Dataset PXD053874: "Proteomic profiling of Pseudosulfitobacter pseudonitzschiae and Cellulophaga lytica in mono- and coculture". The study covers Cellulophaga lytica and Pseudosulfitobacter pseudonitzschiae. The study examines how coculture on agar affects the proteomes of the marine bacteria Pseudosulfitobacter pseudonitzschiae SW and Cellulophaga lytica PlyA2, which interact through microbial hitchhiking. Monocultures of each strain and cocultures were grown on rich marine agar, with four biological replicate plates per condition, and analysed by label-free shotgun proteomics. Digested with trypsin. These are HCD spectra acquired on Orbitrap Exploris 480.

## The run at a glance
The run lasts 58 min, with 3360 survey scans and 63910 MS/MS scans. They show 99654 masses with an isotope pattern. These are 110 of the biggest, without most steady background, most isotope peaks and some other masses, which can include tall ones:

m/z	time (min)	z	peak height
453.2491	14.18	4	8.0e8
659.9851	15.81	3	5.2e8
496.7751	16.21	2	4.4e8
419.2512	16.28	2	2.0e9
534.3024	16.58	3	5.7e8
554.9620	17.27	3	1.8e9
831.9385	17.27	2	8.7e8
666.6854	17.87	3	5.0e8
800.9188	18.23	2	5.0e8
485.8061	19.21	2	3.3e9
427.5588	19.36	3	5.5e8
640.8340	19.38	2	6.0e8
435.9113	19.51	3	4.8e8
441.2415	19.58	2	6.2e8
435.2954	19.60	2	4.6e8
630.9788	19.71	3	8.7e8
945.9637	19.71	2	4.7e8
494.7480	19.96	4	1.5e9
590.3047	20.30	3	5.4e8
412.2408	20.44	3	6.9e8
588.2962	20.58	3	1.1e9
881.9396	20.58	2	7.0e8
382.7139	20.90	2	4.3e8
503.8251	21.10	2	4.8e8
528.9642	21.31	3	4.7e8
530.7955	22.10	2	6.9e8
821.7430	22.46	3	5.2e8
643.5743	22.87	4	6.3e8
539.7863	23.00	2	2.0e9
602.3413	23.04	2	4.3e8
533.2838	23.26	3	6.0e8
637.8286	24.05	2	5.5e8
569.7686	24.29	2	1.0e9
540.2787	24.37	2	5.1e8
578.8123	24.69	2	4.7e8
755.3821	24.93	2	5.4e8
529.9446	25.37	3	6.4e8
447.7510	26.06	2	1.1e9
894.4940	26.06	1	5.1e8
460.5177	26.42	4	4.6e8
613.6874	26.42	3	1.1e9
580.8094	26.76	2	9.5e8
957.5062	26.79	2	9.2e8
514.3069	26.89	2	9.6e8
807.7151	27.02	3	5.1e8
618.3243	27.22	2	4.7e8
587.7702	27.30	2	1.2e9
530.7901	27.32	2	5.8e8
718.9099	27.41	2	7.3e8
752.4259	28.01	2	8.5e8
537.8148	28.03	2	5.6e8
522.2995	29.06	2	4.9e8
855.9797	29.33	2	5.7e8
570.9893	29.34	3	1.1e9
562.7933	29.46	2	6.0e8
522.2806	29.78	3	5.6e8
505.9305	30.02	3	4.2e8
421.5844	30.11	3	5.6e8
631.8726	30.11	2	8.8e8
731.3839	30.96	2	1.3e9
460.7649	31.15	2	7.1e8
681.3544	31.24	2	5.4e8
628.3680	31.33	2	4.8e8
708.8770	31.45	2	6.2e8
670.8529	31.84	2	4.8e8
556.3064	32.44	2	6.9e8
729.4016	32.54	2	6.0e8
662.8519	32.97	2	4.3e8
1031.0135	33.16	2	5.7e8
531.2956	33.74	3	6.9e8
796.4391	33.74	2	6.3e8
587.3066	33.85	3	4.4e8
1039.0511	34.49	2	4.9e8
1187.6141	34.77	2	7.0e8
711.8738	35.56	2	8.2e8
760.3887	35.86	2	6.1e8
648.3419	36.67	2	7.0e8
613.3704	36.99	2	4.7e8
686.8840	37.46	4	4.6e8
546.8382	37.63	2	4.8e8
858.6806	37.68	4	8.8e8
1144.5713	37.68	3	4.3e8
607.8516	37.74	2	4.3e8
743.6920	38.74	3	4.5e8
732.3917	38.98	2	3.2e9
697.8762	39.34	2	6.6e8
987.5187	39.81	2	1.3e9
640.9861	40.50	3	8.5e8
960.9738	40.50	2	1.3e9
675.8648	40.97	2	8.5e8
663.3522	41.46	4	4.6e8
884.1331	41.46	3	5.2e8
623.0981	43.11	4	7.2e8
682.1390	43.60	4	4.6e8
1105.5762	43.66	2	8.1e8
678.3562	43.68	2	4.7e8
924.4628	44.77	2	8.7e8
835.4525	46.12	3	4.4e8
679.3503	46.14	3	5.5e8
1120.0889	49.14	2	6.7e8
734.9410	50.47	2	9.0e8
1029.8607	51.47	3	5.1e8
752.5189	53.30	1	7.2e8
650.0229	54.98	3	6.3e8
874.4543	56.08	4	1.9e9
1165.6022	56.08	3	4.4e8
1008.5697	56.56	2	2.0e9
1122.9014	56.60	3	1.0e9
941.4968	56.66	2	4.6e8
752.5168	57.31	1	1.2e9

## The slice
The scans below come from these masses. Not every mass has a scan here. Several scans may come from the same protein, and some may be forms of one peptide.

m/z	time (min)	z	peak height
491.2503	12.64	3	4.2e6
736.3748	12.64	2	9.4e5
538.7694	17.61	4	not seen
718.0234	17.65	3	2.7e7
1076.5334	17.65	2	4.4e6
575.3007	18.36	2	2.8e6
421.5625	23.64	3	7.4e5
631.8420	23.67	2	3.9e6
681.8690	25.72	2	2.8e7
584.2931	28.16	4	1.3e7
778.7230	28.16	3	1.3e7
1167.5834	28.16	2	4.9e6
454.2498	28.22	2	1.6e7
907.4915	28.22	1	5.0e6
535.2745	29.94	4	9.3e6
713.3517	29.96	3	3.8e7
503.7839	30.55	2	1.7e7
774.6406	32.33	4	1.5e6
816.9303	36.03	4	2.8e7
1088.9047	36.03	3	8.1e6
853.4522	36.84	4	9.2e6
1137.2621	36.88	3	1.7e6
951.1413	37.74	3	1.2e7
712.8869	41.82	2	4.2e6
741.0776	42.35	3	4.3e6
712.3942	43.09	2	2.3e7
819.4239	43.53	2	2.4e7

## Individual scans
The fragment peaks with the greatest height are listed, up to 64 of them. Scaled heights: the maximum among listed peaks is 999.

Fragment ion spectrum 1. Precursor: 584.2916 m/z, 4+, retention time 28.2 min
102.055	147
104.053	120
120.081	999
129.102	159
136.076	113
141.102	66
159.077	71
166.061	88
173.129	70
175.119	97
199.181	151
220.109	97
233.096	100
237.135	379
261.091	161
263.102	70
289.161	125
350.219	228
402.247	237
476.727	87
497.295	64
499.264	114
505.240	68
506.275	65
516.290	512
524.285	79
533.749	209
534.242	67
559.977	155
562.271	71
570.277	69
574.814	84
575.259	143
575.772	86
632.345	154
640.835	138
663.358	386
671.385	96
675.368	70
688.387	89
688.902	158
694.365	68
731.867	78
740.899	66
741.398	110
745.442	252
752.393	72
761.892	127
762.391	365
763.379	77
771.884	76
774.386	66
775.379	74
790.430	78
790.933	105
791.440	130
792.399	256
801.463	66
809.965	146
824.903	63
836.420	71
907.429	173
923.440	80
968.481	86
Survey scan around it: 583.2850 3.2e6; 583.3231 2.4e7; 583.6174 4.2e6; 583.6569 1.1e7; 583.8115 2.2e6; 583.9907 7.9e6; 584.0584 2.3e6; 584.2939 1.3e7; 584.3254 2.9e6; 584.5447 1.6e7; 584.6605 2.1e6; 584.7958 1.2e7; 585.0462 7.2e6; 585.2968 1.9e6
Call: VHISSIDKNATNFDEFNLNR
Probability: 0.99
Source protein: NLP/P60 protein (Celly_1309, F0RH96)
Assignments: 102.055 imm E; 120.081 imm F; 175.119 y1; 237.135 b2; 263.102 internal FD; 289.161 y2; 350.219 b3; 402.247 y3; 499.264 y4-17; 506.275 b5-18; 516.290 y4; 524.285 b5; 574.814 b11-18^2+; 575.772 y9-18^2+; 640.835 b12^2+; 663.358 y5; 752.393 b7; 763.379 b14-17^2+; 771.884 b14^2+; 774.386 y6-18; 775.379 y6-17; 792.399 y6; 907.429 y7

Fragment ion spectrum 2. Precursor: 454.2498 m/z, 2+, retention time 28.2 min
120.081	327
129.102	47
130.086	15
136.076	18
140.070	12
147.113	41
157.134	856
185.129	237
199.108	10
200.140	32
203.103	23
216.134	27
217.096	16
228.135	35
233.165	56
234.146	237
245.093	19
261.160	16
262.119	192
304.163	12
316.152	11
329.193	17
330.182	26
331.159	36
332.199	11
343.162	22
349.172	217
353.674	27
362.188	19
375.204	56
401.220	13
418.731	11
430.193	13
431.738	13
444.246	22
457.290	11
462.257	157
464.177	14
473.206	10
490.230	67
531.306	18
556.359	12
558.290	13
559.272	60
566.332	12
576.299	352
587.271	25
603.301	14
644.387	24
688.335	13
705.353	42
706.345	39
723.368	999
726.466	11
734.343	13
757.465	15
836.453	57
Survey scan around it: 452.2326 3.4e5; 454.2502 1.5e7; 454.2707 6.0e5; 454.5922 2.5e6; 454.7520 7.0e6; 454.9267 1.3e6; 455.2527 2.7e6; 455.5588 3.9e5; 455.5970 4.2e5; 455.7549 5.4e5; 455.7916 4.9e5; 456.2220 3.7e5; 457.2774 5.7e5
Call: ALFNIDSK
Probability: 0.99
Source protein: NLP/P60 protein (Celly_1309, F0RH96)
Assignments: 120.081 imm F; 129.102 y1-18; 130.086 y1-17; 147.113 y1; 157.134 a2; 185.129 b2; 200.140 internal NI-28; 216.134 y2-18; 228.135 internal NI; 233.165 internal LF-28; 234.146 y2; 261.160 internal LF; 262.119 internal FN; 316.152 internal IDS; 331.159 y3-18; 332.199 b3; 343.162 internal NID; 349.172 y3; 353.674 y6-17^2+; 362.188 y6^2+; 375.204 internal LFN; 418.731 y7^2+; 430.193 internal NIDS; 444.246 y4-18; 462.257 y4; 490.230 internal FNID; 558.290 y5-18; 559.272 y5-17; 576.299 y5; 705.353 y6-18; 706.345 y6-17; 723.368 y6; 836.453 y7

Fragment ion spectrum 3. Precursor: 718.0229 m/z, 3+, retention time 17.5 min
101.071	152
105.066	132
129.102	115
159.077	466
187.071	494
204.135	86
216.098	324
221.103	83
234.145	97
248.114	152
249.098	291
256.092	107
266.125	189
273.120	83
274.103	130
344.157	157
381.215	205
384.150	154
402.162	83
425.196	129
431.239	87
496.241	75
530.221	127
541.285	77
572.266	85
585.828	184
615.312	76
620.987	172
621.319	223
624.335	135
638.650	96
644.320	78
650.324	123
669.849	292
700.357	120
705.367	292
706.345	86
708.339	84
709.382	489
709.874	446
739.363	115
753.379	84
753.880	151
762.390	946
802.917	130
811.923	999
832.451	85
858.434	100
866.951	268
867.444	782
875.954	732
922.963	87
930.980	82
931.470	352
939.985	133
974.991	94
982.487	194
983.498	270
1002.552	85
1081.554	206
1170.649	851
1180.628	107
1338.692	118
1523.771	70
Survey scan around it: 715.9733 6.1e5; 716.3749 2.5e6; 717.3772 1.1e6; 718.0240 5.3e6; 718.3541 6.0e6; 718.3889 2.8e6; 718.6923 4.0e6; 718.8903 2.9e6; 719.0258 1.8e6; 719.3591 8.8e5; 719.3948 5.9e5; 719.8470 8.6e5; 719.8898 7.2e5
Call: DASQQVNAGTVVDKDKDFSK
Probability: 0.99
Source protein: NLP/P60 protein (Celly_1309, F0RH96)
Assignments: 101.071 imm Q; 129.102 y1-18; 159.077 a2; 187.071 b2; 216.098 internal SQ; 234.145 y2; 256.092 b3-18; 274.103 b3; 344.157 internal SQQ; 381.215 y3; 384.150 b4-18; 402.162 b4; 496.241 y4; 530.221 b5; 541.285 y9^2+; 624.335 y5; 669.849 y12^2+; 705.367 y13^2+; 739.363 y6; 753.379 y14-18^2+; 753.880 y14-17^2+; 762.390 y14^2+; 802.917 y15-18^2+; 811.923 y15^2+; 866.951 y16-18^2+; 875.954 y16^2+; 930.980 y17-18^2+; 931.470 y17-17^2+; 939.985 y17^2+; 974.991 y18-17^2+; 982.487 y8; 983.498 y18^2+; 1081.554 y9; 1180.628 y10; 1338.692 y12; 1523.771 y14

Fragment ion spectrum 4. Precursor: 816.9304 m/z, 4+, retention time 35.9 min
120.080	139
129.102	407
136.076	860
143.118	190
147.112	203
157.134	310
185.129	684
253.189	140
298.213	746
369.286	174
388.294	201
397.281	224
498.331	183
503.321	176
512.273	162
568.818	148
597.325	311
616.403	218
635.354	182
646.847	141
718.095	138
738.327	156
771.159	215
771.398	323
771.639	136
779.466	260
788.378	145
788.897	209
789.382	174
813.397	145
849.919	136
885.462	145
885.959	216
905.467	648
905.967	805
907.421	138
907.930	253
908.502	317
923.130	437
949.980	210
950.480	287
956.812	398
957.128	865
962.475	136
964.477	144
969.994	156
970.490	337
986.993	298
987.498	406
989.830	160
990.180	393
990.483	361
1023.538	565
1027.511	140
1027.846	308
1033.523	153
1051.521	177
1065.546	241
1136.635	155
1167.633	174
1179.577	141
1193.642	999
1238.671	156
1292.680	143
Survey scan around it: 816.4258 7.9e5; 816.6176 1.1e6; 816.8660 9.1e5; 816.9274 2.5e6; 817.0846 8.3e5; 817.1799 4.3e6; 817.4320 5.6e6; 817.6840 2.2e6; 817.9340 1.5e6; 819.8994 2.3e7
Call: AIVEPYITEVLPEGWLTDATKWHVNPTGK
Probability: 0.90
Source protein: S-adenosylmethionine synthase (metK, A0A073J1U4, Pseudosulfitobacter pseudonitzschiae)
Assignments: 129.102 y1-18; 136.076 imm Y; 147.112 y1; 157.134 a2; 185.129 b2; 597.325 y6-18; 905.967 y16^2+; 970.490 y17^2+; 987.498 b26^3+; 1027.511 y27^3+; 1027.846 y27^3+ M+1; 1167.633 y10; 1238.671 y11

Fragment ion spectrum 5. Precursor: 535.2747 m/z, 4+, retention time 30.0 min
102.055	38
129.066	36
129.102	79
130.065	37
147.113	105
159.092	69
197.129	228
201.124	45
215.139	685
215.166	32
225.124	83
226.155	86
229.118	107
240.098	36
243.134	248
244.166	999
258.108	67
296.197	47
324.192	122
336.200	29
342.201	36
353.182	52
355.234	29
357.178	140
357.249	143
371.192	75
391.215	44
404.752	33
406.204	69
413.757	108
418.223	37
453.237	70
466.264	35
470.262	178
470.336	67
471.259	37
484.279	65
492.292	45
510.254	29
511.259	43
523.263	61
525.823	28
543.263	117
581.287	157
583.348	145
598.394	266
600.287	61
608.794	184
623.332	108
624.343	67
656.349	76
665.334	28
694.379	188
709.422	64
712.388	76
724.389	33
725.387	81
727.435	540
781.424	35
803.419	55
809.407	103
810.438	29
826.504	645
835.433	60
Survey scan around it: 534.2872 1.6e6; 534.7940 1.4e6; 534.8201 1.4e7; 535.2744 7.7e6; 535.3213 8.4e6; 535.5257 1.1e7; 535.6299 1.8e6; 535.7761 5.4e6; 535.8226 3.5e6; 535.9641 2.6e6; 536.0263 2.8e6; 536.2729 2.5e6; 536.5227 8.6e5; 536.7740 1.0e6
Call: VVHVGMWIGNNQFIHSSGR
Probability: 0.90
Source protein: NLP/P60 protein (Celly_1309, F0RH96)
Assignments: 159.092 imm W; 336.200 b3; 406.204 y4; 492.292 b5; 523.263 y9^2+; 543.263 y5; 600.287 y11-17^2+; 608.794 y11^2+; 623.332 b6; 656.349 y6; 665.334 y12^2+; 803.419 y7; 809.407 b7
Likely also present: EIVEQLIPK [z=2] - 147.113 y1; 243.134 b2; 244.166 y2; 342.201 b3; 357.249 y3; 470.336 y4; 598.394 y5; 712.388 b6; 727.435 y6; 826.504 y7

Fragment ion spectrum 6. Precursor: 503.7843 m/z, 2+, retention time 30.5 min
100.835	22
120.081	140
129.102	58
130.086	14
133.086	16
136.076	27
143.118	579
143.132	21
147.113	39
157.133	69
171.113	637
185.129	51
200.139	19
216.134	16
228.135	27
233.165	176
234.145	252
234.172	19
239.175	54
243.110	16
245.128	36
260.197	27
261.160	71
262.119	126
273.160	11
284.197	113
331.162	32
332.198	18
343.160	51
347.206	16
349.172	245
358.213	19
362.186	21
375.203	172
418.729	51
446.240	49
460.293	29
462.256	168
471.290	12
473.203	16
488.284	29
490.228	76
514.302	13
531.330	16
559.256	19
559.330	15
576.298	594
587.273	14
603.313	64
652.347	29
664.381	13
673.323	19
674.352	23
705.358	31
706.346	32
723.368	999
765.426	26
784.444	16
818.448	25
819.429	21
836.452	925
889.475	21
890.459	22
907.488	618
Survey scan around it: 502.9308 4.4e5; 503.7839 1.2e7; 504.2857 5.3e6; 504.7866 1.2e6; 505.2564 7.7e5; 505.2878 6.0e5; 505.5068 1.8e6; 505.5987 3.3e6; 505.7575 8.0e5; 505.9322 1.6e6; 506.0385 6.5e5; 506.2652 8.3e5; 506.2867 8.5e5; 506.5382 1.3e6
Compared with scan 2, this peptide measures about 99.07 Da heavier. Recurring here: scan 2's y2, y3, y4, y5, y6, y6^2+, y7 and y7^2+. Shifted by that mass: that scan's b2 to 284.197 (b3 here).
Call: VALFNIDSK
Probability: 0.99
Source protein: NLP/P60 protein (Celly_1309, F0RH96)
Assignments: 120.081 imm F; 129.102 y1-18; 130.086 y1-17; 143.118 a2; 147.113 y1; 157.133 internal AL-28; 171.113 b2; 185.129 internal AL; 200.139 internal NI-28; 216.134 y2-18; 228.135 internal NI; 233.165 internal LF-28; 234.145 y2; 261.160 internal LF; 262.119 internal FN; 284.197 b3; 331.162 y3-18; 332.198 internal ALF; 343.160 internal NID; 349.172 y3; 362.186 y6^2+; 375.203 internal LFN; 418.729 y7^2+; 446.240 internal ALFN; 462.256 y4; 488.284 internal LFNI; 490.228 internal FNID; 576.298 y5; 705.358 y6-18; 706.346 y6-17; 723.368 y6; 818.448 y7-18; 819.429 y7-17; 836.452 y7; 889.475 y8-18; 890.459 y8-17; 907.488 y8

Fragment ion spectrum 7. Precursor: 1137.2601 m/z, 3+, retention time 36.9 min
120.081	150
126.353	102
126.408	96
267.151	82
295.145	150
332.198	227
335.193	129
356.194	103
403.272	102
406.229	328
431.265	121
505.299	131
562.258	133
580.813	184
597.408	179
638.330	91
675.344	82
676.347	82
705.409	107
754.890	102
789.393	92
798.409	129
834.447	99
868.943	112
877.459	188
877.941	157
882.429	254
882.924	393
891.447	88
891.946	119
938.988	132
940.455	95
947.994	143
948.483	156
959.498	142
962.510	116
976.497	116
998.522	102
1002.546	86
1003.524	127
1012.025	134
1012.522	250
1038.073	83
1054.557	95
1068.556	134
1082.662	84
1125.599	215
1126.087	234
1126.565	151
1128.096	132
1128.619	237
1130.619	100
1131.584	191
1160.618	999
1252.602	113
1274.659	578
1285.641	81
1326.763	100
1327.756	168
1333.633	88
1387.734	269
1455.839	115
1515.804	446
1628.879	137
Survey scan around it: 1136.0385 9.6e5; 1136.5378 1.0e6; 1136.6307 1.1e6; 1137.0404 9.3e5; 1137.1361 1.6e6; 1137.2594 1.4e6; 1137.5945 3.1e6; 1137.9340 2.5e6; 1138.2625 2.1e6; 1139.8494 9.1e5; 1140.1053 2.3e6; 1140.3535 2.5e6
Call: IAFVKKDEAQTYNSWLGALNPTQESLVATSK
Probability: 0.99
Source protein: NLP/P60 protein (Celly_1309, F0RH96)
Assignments: 120.081 imm F; 332.198 b3; 335.193 y3; 356.194 internal GALN; 403.272 a4; 406.229 y4; 431.265 b4; 505.299 y5; 580.813 y11^2+; 705.409 y7; 754.890 b13^2+; 789.393 b14-18^2+; 798.409 b14^2+; 834.447 y8; 882.429 b15-18^2+; 882.924 b15-17^2+; 891.447 b15^2+; 891.946 b15^2+ M+1; 938.988 b16-18^2+; 947.994 b16^2+; 962.510 y9; 976.497 b17^2+; 1012.025 b18^2+; 1012.522 b18^2+ M+1; 1068.556 b19^2+; 1125.599 b20^2+; 1130.619 b10; 1131.584 p-17^3+; 1160.618 y11; 1274.659 y12; 1387.734 y13; 1515.804 y15; 1628.879 y16

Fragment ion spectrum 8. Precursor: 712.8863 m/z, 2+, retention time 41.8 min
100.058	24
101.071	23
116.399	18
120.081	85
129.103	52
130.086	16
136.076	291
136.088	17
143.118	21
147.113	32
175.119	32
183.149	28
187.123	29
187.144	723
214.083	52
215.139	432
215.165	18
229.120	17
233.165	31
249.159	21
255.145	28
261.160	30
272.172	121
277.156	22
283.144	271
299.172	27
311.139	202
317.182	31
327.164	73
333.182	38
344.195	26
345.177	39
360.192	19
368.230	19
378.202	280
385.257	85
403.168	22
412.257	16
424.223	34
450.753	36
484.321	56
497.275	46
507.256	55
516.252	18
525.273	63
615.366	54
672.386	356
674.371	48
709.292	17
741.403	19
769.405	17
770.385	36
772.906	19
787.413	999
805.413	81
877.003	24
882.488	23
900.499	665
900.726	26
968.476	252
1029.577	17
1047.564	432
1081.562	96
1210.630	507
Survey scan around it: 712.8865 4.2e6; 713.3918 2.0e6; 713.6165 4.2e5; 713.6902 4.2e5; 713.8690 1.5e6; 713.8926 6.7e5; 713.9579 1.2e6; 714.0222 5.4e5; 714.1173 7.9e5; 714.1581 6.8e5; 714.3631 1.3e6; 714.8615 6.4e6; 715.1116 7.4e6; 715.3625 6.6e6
Call: TIYFLN[Deamidated]GMVLPR
Probability: 0.99
Source protein: NLP/P60 protein (Celly_1309, F0RH96)
Assignments: 120.081 imm F; 136.076 imm Y; 175.119 y1; 187.144 a2; 215.139 b2; 229.120 internal LN[Deamidated]; 233.165 internal FL-28; 249.159 internal IY-28; 255.145 y2-17; 261.160 internal FL; 272.172 y2; 277.156 internal IY; 283.144 internal YF-28; 311.139 internal YF; 360.192 b3-18; 368.230 y3-17; 378.202 b3; 385.257 y3; 403.168 internal N[Deamidated]GMV; 424.223 internal IYF; 450.753 y8^2+; 484.321 y4; 497.275 a4; 507.256 b4-18; 525.273 b4; 615.366 y5; 672.386 y6; 770.385 y7-17; 787.413 y7; 900.499 y8; 1047.564 y9; 1210.630 y10

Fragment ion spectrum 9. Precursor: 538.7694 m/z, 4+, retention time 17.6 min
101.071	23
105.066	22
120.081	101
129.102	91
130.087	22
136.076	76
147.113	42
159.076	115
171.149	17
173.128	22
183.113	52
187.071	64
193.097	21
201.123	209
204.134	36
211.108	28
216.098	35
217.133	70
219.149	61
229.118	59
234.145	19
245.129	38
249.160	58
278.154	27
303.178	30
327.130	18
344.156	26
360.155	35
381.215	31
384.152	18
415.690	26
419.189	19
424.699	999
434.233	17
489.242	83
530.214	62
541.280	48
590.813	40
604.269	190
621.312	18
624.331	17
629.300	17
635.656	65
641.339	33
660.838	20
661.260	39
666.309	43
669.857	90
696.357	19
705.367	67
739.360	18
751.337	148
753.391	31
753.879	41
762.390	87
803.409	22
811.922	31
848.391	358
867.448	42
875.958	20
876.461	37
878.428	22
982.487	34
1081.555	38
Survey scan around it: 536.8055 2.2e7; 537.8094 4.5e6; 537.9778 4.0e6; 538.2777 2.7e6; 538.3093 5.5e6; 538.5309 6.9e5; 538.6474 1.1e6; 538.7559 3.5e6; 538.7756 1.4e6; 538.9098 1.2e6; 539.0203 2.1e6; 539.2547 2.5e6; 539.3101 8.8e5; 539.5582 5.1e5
Same neutral mass as scan 3, at another charge and at about the same time. Shared peaks include scan 3's y8, y9, y9^2+, y12^2+, y13^2+, y14^2+, y15^2+ and y16^2+.
Call: DASQQVNAGTVVDKDKDFSK
Probability: 0.99
Source protein: NLP/P60 protein (Celly_1309, F0RH96)
Assignments: 101.071 imm Q; 120.081 imm F; 129.102 y1-18; 130.087 y1-17; 147.113 y1; 159.076 a2; 187.071 b2; 234.145 y2; 344.156 internal SQQ; 381.215 y3; 384.152 b4-18; 434.233 y7^2+; 530.214 b5; 541.280 y9^2+; 590.813 y10^2+; 624.331 y5; 641.339 y11^2+; 660.838 y12-18^2+; 669.857 y12^2+; 696.357 y13-18^2+; 705.367 y13^2+; 739.360 y6; 753.391 y14-18^2+; 753.879 y14-17^2+; 762.390 y14^2+; 803.409 y15-17^2+; 811.922 y15^2+; 867.448 y7; 875.958 y16^2+; 876.461 y16^2+ M+1; 982.487 y8; 1081.555 y9
Likely also present: EVPFDGEQR [z=2] - 229.118 b2; 303.178 y2; 489.242 y4; 604.269 y5; 751.337 y6; 848.391 y7

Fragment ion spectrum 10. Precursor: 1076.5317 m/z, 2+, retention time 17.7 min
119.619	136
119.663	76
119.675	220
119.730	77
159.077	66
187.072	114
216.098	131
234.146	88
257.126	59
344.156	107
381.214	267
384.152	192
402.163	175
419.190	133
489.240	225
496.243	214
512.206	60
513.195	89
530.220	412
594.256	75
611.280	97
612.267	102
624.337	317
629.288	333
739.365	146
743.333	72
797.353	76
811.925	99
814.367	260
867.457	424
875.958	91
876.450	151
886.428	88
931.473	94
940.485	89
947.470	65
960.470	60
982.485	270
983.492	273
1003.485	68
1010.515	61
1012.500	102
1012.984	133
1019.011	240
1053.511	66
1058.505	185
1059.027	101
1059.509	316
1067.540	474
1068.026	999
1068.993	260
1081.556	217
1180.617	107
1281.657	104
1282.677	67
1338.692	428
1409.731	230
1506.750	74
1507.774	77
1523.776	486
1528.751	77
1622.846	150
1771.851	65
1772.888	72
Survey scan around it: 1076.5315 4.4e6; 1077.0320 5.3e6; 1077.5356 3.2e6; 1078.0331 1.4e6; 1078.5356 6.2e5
Same neutral mass as scan 9, at another charge and at about the same time. The peaks in common include scan 9's y3, y5, y6, y7, y8, y9, y15^2+ and y16^2+.
Call: DASQQVNAGTVVDKDKDFSK
Probability: 0.99
Source protein: NLP/P60 protein (Celly_1309, F0RH96)
Assignments: 159.077 a2; 187.072 b2; 216.098 internal SQ; 234.146 y2; 257.126 internal QQ; 344.156 internal SQQ; 381.214 y3; 384.152 b4-18; 402.163 b4; 496.243 y4; 512.206 b5-18; 513.195 b5-17; 530.220 b5; 611.280 b6-18; 612.267 b6-17; 624.337 y5; 629.288 b6; 739.365 y6; 743.333 b7; 797.353 b8-17; 811.925 y15^2+; 814.367 b8; 867.457 y7; 875.958 y16^2+; 886.428 b17^2+; 931.473 y17-17^2+; 982.485 y8; 983.492 y18^2+; 1003.485 b19^2+; 1010.515 y19-17^2+; 1019.011 y19^2+; 1053.511 b11-18; 1067.540 p-18^2+; 1068.026 p-17^2+; 1081.556 y9; 1180.617 y10; 1281.657 y11; 1338.692 y12; 1409.731 y13; 1506.750 y14-17; 1523.776 y14; 1622.846 y15; 1771.851 b17

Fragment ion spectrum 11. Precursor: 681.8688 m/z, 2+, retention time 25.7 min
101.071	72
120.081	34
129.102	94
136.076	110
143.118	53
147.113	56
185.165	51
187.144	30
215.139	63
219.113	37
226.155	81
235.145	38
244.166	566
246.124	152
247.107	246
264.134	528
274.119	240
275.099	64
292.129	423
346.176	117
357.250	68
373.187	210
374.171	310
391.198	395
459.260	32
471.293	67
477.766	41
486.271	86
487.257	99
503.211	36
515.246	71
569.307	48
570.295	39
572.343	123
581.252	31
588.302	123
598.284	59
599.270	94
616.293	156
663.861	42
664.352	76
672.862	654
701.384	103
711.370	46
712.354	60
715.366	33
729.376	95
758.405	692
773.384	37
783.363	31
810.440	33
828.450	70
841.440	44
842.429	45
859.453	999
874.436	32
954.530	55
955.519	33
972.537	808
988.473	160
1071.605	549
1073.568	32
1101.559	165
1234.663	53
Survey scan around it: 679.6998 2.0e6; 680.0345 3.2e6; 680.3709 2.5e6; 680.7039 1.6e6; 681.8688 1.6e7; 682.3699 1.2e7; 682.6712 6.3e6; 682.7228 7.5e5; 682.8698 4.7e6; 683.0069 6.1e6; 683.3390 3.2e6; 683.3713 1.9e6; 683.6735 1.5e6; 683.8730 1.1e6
Call: QYVLTGETNLPK
Probability: 0.99
Source protein: NLP/P60 protein (Celly_1309, F0RH96)
Assignments: 101.071 a1; 129.102 y1-18; 136.076 imm Y; 147.113 y1; 187.144 internal LT-28; 215.139 internal LT; 226.155 y2-18; 244.166 y2; 264.134 a2; 274.119 b2-18; 275.099 b2-17; 292.129 b2; 357.250 y3; 373.187 b3-18; 374.171 b3-17; 391.198 b3; 471.293 y4; 477.766 y9-18^2+; 486.271 b4-18; 487.257 b4-17; 572.343 y5; 588.302 b5-17; 672.862 p-18^2+; 701.384 y6; 758.405 y7; 773.384 b7-18; 841.440 y8-18; 842.429 y8-17; 859.453 y8; 874.436 b8-18; 954.530 y9-18; 955.519 y9-17; 972.537 y9; 988.473 b9-18; 1071.605 y10; 1101.559 b10-18; 1234.663 y11

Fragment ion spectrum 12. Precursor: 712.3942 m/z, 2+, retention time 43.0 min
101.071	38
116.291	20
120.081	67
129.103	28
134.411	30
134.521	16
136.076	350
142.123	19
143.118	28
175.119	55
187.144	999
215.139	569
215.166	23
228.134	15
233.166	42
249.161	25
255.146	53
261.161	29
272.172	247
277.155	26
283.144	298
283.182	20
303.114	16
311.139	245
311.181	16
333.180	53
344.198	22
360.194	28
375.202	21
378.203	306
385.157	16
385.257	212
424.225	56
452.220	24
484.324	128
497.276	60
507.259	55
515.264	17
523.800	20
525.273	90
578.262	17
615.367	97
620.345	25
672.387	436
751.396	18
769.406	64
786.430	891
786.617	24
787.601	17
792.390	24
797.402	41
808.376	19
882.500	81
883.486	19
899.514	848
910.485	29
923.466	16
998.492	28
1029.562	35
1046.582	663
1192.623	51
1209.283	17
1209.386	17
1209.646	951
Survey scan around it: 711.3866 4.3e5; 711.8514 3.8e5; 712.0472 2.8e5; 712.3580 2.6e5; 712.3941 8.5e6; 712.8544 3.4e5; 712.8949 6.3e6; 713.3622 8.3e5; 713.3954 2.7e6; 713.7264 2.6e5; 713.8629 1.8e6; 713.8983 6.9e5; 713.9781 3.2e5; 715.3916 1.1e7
Relative to scan 8, this peptide measures about 0.98 Da lighter. Shared peaks include scan 8's b3, b4, y1, y2, y3, y4, y5 and y6. Moved by the same mass: scan 8's y7 to 786.430, y8 to 899.514, y9 to 1046.582, y10 to 1209.646.
Call: TIYFLNGMVLPR
Probability: 0.99
Source protein: NLP/P60 protein (Celly_1309, F0RH96)
Assignments: 120.081 imm F; 136.076 imm Y; 175.119 y1; 187.144 a2; 215.139 b2; 228.134 internal LN; 233.166 internal FL-28; 249.161 internal IY-28; 255.146 y2-17; 261.161 internal FL; 272.172 y2; 277.155 internal IY; 283.144 internal YF-28; 303.114 internal NGM; 311.139 internal YF; 344.198 internal MVL; 360.194 b3-18; 375.202 internal FLN; 378.203 b3; 385.257 y3; 424.225 internal IYF; 484.324 y4; 497.276 a4; 507.259 b4-18; 523.800 y9^2+; 525.273 b4; 615.367 y5; 620.345 b5-18; 672.387 y6; 769.406 y7-17; 786.430 y7; 792.390 b7-17; 899.514 y8; 1029.562 y9-17; 1046.582 y9; 1192.623 y10-17; 1209.646 y10

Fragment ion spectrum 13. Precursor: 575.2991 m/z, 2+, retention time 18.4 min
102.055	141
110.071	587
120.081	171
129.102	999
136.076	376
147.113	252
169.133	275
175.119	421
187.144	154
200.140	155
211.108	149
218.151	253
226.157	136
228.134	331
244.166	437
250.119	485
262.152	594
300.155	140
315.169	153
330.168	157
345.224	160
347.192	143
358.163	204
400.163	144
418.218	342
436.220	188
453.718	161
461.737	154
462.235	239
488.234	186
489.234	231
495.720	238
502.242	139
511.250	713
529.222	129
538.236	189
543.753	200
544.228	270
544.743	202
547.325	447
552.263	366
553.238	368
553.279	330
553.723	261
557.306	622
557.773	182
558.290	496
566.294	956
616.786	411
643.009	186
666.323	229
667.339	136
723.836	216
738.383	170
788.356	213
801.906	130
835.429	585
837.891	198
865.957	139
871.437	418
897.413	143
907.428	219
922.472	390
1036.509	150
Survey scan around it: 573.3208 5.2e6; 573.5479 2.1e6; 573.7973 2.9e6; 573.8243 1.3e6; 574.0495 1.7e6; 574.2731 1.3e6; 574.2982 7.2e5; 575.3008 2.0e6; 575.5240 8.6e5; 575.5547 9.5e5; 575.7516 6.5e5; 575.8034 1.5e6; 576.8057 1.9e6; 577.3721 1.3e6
Call: LNSPANFTASK
Probability: 0.98
Source protein: Xylulokinase (Celly_3094, F0RDG9)
Assignments: 120.081 imm F; 129.102 y1-18; 147.113 y1; 200.140 a2; 211.108 b2-17; 228.134 b2; 315.169 b3; 418.218 y8^2+; 461.737 y9^2+; 566.294 p-18^2+; 667.339 y6; 738.383 y7; 835.429 y8; 922.472 y9; 1036.509 y10

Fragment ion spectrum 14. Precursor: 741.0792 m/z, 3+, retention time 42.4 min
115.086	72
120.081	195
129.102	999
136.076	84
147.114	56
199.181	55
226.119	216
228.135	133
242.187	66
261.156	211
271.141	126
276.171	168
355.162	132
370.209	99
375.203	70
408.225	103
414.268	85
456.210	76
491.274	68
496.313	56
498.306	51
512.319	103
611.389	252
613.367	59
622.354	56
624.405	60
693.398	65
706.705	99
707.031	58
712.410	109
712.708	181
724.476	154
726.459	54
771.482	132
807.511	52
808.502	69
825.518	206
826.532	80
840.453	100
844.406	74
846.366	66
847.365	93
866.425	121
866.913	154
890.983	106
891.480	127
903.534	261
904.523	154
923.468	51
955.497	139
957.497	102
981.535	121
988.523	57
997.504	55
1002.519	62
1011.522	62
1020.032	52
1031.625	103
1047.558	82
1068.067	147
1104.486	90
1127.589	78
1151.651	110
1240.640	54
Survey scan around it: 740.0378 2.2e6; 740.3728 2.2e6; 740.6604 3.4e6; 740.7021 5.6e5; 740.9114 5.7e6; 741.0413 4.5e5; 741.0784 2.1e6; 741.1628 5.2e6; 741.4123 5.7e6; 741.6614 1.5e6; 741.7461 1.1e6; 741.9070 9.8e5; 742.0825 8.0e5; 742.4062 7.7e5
Call: KSELEEQLLGLYEKFPAVK
Probability: 0.90
Source protein: Uncharacterized protein (Celly_2935, F0RC88)
Assignments: 120.081 imm F; 129.102 y1-18; 136.076 imm Y; 147.114 y1; 414.268 y4; 491.274 y8^2+; 844.406 b7; 957.497 b8; 981.535 y8; 988.523 b17^2+; 1127.589 b10; 1151.651 y10
Likely also present: LKNGVVITPQETSFDDAIKPIATLFKN [z=4] - 242.187 b2; 261.156 y2; 408.225 y3; 512.319 b5; 611.389 b6; 622.354 y5; 693.398 y6; 724.476 b7; 825.518 b8; 903.534 y8; 1031.625 y9

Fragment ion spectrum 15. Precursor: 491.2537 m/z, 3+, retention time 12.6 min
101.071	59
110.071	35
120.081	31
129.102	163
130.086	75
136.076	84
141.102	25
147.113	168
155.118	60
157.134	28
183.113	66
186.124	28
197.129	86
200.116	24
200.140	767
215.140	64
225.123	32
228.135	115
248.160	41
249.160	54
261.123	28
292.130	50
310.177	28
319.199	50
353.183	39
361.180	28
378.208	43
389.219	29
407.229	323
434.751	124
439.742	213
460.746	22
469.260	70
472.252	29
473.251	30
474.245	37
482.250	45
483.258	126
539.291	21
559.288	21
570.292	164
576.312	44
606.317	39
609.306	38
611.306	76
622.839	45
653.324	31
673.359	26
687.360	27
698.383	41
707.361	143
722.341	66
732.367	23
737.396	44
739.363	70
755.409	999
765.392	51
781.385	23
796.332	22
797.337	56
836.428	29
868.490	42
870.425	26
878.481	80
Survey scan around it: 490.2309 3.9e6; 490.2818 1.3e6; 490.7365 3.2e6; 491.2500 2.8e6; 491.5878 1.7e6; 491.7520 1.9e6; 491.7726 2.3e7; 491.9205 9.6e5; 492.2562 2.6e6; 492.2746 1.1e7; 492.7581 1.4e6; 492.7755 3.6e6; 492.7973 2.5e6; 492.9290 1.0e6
Call: INHFAHVNYTQK
Probability: 0.90
Source protein: Xylulokinase (Celly_3094, F0RDG9)
Assignments: 101.071 imm Q; 110.071 imm H; 120.081 imm F; 129.102 y1-18; 130.086 y1-17; 136.076 imm Y; 147.113 y1; 200.140 a2; 228.135 b2; 539.291 y4; 653.324 y5
Likely also present: NIGKYPYK [z=2] - 310.177 y2; 407.229 y3; 570.292 y4; 576.312 b5; 698.383 y5; 755.409 y6; 836.428 b7; 868.490 y7

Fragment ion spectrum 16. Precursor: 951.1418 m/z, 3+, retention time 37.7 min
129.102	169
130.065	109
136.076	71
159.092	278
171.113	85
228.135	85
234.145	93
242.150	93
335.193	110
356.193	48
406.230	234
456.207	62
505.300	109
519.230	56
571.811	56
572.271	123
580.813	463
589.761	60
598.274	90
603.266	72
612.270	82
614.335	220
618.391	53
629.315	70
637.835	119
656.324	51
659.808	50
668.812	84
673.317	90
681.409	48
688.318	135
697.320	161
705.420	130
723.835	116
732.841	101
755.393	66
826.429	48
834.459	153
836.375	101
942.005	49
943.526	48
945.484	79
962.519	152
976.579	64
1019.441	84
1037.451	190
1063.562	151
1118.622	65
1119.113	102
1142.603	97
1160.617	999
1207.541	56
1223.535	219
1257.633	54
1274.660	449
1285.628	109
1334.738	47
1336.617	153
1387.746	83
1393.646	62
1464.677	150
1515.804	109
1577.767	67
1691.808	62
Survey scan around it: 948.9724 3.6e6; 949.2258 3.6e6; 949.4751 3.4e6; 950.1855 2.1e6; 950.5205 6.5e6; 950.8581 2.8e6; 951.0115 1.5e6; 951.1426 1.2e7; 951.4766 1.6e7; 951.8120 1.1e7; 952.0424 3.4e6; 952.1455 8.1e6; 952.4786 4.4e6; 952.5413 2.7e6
Relative to scan 7, the neutral mass is about 558.35 Da lighter. The peaks in common include scan 7's y7, y8, y9, y11, y11^2+, y12, y13 and y15. Moved by the same mass, divided by the ion's charge: that scan's b10 to 572.271 (b5 here), b14^2+ to 519.230 (b9^2+ here), b15^2+ to 612.270 (b10^2+ here), b16^2+ to 668.812 (b11^2+ here), b17^2+ to 697.320 (b12^2+ here).
Call: KDEAQTYNSWLGALNPTQESLVATSK
Probability: 0.99
Source protein: NLP/P60 protein (Celly_1309, F0RH96)
Assignments: 129.102 y1-18; 136.076 imm Y; 171.113 internal LG; 228.135 internal LN; 234.145 y2; 242.150 internal LGA; 335.193 y3; 356.193 internal GALN; 406.230 y4; 456.207 internal PTQE; 505.300 y5; 519.230 b9^2+; 571.811 y11-18^2+; 572.271 b5; 580.813 y11^2+; 603.266 b10-18^2+; 612.270 b10^2+; 629.315 y12-17^2+; 637.835 y12^2+; 656.324 internal PTQESL; 659.808 b11-18^2+; 668.812 b11^2+; 673.317 b6; 688.318 b12-18^2+; 697.320 b12^2+; 705.420 y7; 723.835 b13-18^2+; 732.841 b13^2+; 834.459 y8; 836.375 b7; 962.519 y9; 1019.441 b9-18; 1037.451 b9; 1063.562 y10; 1142.603 y11-18; 1160.617 y11; 1223.535 b10; 1257.633 y12-17; 1274.660 y12; 1336.617 b11; 1387.746 y13; 1393.646 b12; 1464.677 b13; 1515.804 y15; 1577.767 b14; 1691.808 b15

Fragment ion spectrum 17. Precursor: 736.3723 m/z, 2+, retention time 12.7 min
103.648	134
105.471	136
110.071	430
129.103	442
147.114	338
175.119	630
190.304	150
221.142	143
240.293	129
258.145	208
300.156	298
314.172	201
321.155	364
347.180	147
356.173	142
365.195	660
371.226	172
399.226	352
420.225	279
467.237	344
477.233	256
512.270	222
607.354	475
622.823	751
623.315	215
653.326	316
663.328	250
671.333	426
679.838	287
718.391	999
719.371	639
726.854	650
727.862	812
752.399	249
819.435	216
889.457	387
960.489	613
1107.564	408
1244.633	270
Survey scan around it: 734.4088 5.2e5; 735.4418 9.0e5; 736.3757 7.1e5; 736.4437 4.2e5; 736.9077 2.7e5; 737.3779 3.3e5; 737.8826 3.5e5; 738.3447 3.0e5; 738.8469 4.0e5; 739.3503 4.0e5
Call: INHFAHVNYTQK
Probability: 0.90
Source protein: Xylulokinase (Celly_3094, F0RDG9)
Assignments: 110.071 imm H; 129.103 y1-18; 147.114 y1; 258.145 y2-17; 347.180 b3-18; 356.173 internal HFA; 365.195 b3; 467.237 b8^2+; 512.270 b4; 622.823 y10^2+; 653.326 y5; 663.328 b11^2+; 671.333 y11-17^2+; 679.838 y11^2+; 727.862 p-17^2+; 752.399 y6; 819.435 b7; 889.457 y7; 960.489 y8; 1107.564 y9; 1244.633 y10

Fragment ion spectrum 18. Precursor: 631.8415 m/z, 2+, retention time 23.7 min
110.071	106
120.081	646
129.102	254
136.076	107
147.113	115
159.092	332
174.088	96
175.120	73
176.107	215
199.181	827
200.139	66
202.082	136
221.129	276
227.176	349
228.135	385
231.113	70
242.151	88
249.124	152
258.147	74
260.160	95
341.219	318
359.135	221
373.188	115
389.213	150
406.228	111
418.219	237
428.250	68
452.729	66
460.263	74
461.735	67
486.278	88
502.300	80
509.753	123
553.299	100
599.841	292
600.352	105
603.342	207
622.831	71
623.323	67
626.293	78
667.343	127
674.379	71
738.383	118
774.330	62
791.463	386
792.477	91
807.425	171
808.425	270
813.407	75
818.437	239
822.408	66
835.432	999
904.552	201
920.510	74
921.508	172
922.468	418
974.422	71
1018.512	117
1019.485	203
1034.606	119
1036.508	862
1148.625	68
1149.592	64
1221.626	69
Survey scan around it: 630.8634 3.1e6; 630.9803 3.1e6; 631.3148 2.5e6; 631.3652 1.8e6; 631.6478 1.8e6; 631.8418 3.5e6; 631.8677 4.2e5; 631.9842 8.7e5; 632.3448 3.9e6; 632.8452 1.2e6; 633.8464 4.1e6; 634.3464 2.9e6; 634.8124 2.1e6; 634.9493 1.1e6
Compared with scan 13, the neutral mass is about 113.08 Da heavier. Shared peaks include scan 13's y1, y6, y7, y8, y8^2+, y9, y9^2+ and y10. Shifted by that mass: that scan's b2 to 341.219 (b3 here), b3 to 428.250 (b4 here).
Call: LLNSPANFTASK
Probability: 0.99
Source protein: Xylulokinase (Celly_3094, F0RDG9)
Assignments: 120.081 imm F; 129.102 y1-18; 147.113 y1; 174.088 internal NS-28; 199.181 a2; 200.139 internal LN-28; 202.082 internal NS; 227.176 b2; 228.135 internal LN; 341.219 b3; 406.228 y4; 418.219 y8^2+; 428.250 b4; 452.729 y9-18^2+; 461.735 y9^2+; 509.753 y10-18^2+; 553.299 y5; 622.831 p-18^2+; 623.323 p-17^2+; 667.343 y6; 738.383 y7; 835.432 y8; 922.468 y9; 1019.485 y10-17; 1036.508 y10; 1149.592 y11
Likely also present: FTVEGHTDSVGSATLNQK [z=3] - 249.124 b2; 389.213 y3; 502.300 y4; 603.342 y5; 674.379 y6; 818.437 y8; 974.422 b9

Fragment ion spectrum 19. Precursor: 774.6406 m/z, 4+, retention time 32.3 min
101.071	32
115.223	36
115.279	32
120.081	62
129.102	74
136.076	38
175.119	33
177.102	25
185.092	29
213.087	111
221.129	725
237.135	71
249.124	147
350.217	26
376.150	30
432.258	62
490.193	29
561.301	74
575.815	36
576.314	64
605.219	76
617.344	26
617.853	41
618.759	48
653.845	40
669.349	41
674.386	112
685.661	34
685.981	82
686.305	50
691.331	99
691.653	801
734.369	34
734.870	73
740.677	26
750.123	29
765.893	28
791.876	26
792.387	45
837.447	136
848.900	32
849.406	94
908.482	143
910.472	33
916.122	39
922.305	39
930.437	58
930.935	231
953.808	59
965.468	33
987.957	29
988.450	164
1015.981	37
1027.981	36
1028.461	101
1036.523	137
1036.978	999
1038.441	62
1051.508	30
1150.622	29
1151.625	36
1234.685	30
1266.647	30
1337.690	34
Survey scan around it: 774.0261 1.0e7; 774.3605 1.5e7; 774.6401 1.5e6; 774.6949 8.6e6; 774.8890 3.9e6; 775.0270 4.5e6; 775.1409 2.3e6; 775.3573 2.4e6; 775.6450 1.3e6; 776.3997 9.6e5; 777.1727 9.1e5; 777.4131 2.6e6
Compared with scan 1, the neutral mass is about 761.40 Da heavier. Recurring here: that scan's b2, b3 and y1.
Call: VHISSIDKNATNFDEFNLNRYLQSNR
Probability: 0.90
Source protein: NLP/P60 protein (Celly_1309, F0RH96)
Assignments: 101.071 imm Q; 120.081 imm F; 136.076 imm Y; 175.119 y1; 237.135 b2; 350.217 b3; 617.344 y5; 916.122 y23^3+; 953.808 y24^3+; 965.468 y15^2+; 1015.981 y16^2+; 1051.508 y17^2+
Likely also present: TFPDYNDMADNKAYLESVAR [z=3] - 249.124 b2; 432.258 y4; 561.301 y5; 674.386 y6; 837.447 y7; 908.482 y8; 1150.622 y10

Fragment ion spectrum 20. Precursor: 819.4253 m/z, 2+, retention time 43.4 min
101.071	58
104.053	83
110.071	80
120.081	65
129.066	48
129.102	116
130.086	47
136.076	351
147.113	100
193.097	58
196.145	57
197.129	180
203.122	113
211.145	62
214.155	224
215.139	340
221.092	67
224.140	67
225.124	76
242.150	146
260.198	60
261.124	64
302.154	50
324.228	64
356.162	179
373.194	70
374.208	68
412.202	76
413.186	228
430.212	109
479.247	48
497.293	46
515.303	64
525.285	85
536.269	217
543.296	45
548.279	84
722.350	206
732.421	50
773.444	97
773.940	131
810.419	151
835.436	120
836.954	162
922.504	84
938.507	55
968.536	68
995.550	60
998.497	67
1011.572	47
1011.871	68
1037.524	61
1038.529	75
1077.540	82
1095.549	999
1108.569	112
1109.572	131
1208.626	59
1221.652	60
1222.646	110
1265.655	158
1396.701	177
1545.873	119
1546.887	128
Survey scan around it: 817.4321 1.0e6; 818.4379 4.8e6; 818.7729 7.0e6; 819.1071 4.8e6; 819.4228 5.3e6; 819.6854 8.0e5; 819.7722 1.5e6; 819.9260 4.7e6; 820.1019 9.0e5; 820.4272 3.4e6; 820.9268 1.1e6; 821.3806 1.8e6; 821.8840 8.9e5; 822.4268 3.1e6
Call: QLMGLPYLWGGTSSK
Probability: 0.99
Source protein: NLP/P60 protein (Celly_1309, F0RH96)
Assignments: 101.071 a1; 104.053 imm M; 129.102 y1-18; 130.086 y1-17; 136.076 imm Y; 147.113 y1; 211.145 internal LP; 214.155 a2; 224.140 b2-18; 225.124 b2-17; 242.150 b2; 261.124 internal PY; 302.154 internal LMG; 356.162 b3-17; 373.194 b3; 374.208 internal LPY; 412.202 b4-18; 413.186 b4-17; 430.212 b4; 479.247 y5; 515.303 a5; 525.285 b5-18; 536.269 y6; 543.296 b5; 548.279 y10^2+; 722.350 y7; 810.419 p-18^2+; 835.436 y8; 998.497 y9; 1077.540 y10-18; 1095.549 y10; 1208.626 y11; 1265.655 y12; 1396.701 y13
Likely also present: YGNTTSATLPLLLADYENQLKK [z=3] - 221.092 b2; 922.504 y7; 1037.524 y8; 1108.569 y9; 1221.652 y10

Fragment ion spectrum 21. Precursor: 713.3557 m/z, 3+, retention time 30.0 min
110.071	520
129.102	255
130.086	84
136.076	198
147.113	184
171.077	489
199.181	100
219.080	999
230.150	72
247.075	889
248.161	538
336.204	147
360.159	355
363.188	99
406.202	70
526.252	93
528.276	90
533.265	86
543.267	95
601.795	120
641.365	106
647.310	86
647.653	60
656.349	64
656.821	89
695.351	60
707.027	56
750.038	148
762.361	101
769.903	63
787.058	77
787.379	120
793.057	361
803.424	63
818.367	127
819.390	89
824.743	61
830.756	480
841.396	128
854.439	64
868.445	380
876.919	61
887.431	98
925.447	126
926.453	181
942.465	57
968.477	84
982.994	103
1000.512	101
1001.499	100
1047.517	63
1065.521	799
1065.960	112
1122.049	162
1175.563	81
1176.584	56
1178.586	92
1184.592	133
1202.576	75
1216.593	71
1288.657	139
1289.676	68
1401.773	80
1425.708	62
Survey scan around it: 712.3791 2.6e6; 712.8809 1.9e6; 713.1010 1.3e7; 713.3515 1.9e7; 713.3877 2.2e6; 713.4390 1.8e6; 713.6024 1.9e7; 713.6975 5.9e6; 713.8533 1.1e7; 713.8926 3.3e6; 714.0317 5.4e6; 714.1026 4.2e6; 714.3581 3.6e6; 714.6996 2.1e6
Same neutral mass as scan 5, at another charge and at about the same time. The peaks in common include scan 5's b3, y4, y5, y6 and y7.
Call: VVHVGMWIGNNQFIHSSGR
Probability: 0.65
Could also be: other, probability 0.35
Source protein: NLP/P60 protein (Celly_1309, F0RH96), if the peptide is right
Assignments: 110.071 imm H; 336.204 b3; 406.202 y4; 543.267 y5; 656.349 y6; 656.821 y12-17^2+; 803.424 y7; 1216.593 y11

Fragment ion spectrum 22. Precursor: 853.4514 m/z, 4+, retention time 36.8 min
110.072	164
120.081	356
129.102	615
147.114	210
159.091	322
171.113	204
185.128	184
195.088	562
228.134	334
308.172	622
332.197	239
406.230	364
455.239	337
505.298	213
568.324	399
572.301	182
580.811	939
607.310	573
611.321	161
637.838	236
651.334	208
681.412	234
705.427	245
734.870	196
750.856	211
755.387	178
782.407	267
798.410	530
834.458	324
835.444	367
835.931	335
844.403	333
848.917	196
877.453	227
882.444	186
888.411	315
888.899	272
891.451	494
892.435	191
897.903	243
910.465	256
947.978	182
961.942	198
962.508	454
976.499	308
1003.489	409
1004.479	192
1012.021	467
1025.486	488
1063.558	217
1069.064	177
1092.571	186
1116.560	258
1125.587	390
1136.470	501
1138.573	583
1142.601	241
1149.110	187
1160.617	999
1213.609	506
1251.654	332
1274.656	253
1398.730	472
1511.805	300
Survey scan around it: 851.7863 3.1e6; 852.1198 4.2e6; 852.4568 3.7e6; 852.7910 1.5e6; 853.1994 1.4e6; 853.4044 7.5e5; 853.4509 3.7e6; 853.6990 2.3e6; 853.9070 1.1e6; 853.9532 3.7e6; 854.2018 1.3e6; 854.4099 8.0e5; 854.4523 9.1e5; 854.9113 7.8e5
Call: IAFVKKDEAQTYNSWLGALNPTQESLVATSK at M+1
Probability: 0.99
Source protein: NLP/P60 protein (Celly_1309, F0RH96)
Assignments: 120.081 imm F; 129.102 y1-18; 147.114 y1; 159.091 y3-18^2+; 171.113 internal LG; 185.128 b2; 228.134 internal LN; 332.197 b3; 406.230 y4; 505.298 y5; 572.301 y11-17^2+; 580.811 y11^2+; 637.838 y12^2+; 651.334 b17^3+; 705.427 y7; 798.410 b14^2+; 834.458 y8; 882.444 b15-18^2+; 891.451 b15^2+; 947.978 b16^2+; 962.508 y9; 976.499 b17^2+; 1003.489 b18-17^2+; 1012.021 b18^2+; 1063.558 y10; 1116.560 b20-18^2+; 1125.587 b20^2+; 1142.601 y11-18; 1160.617 y11; 1274.656 y12

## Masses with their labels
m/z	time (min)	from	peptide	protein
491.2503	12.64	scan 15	INHFAHVNYTQK	Xylulokinase (F0RDG9)
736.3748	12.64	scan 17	INHFAHVNYTQK	Xylulokinase (F0RDG9)
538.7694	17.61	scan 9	DASQQVNAGTVVDKDKDFSK	NLP/P60 protein (F0RH96)
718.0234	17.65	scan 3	DASQQVNAGTVVDKDKDFSK	NLP/P60 protein (F0RH96)
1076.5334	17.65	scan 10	DASQQVNAGTVVDKDKDFSK	NLP/P60 protein (F0RH96)
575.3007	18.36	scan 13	LNSPANFTASK	Xylulokinase (F0RDG9)
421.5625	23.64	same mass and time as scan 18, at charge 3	LLNSPANFTASK	Xylulokinase (F0RDG9)
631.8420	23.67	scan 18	LLNSPANFTASK	Xylulokinase (F0RDG9)
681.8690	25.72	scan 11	QYVLTGETNLPK	NLP/P60 protein (F0RH96)
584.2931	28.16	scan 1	VHISSIDKNATNFDEFNLNR	NLP/P60 protein (F0RH96)
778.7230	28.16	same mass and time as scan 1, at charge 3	VHISSIDKNATNFDEFNLNR	NLP/P60 protein (F0RH96)
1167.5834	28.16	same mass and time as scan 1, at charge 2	VHISSIDKNATNFDEFNLNR	NLP/P60 protein (F0RH96)
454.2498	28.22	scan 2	ALFNIDSK	NLP/P60 protein (F0RH96)
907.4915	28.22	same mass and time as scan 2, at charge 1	ALFNIDSK	NLP/P60 protein (F0RH96)
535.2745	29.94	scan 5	VVHVGMWIGNNQFIHSSGR	NLP/P60 protein (F0RH96)
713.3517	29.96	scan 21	VVHVGMWIGNNQFIHSSGR (uncertain)	NLP/P60 protein (F0RH96), if the peptide is right
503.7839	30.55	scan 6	VALFNIDSK	NLP/P60 protein (F0RH96)
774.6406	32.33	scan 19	VHISSIDKNATNFDEFNLNRYLQSNR	NLP/P60 protein (F0RH96)
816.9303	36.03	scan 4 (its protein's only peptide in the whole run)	AIVEPYITEVLPEGWLTDATKWHVNPTGK	metK (rests on one peptide)
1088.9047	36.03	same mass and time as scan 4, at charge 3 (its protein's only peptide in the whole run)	AIVEPYITEVLPEGWLTDATKWHVNPTGK	metK (rests on one peptide)
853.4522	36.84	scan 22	IAFVKKDEAQTYNSWLGALNPTQESLVATSK at M+1	NLP/P60 protein (F0RH96)
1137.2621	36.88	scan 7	IAFVKKDEAQTYNSWLGALNPTQESLVATSK	NLP/P60 protein (F0RH96)
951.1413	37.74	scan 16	KDEAQTYNSWLGALNPTQESLVATSK	NLP/P60 protein (F0RH96)
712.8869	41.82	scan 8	TIYFLN[Deamidated]GMVLPR	NLP/P60 protein (F0RH96)
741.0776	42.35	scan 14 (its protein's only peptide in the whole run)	KSELEEQLLGLYEKFPAVK	Uncharacterized protein (F0RC88) (rests on one peptide)
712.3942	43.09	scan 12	TIYFLNGMVLPR	NLP/P60 protein (F0RH96)
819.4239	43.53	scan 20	QLMGLPYLWGGTSSK	NLP/P60 protein (F0RH96)

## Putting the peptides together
- Scans 1, 2, 3, 5, 6, 7, 8, 9, 10, 11, 12, 16, 19, 20 and 22: 11 peptides of NLP/P60 protein (Celly_1309, F0RH96). These scans cover residues 52-60, 65-76, 230-275, 285-316 and 337-381 of its 401 residues. Scan 21 may belong here too.
- Scans 13, 15, 17 and 18: 3 peptides of Xylulokinase (Celly_3094, F0RDG9). These scans cover residues 128-139 and 283-294 of its 494 residues.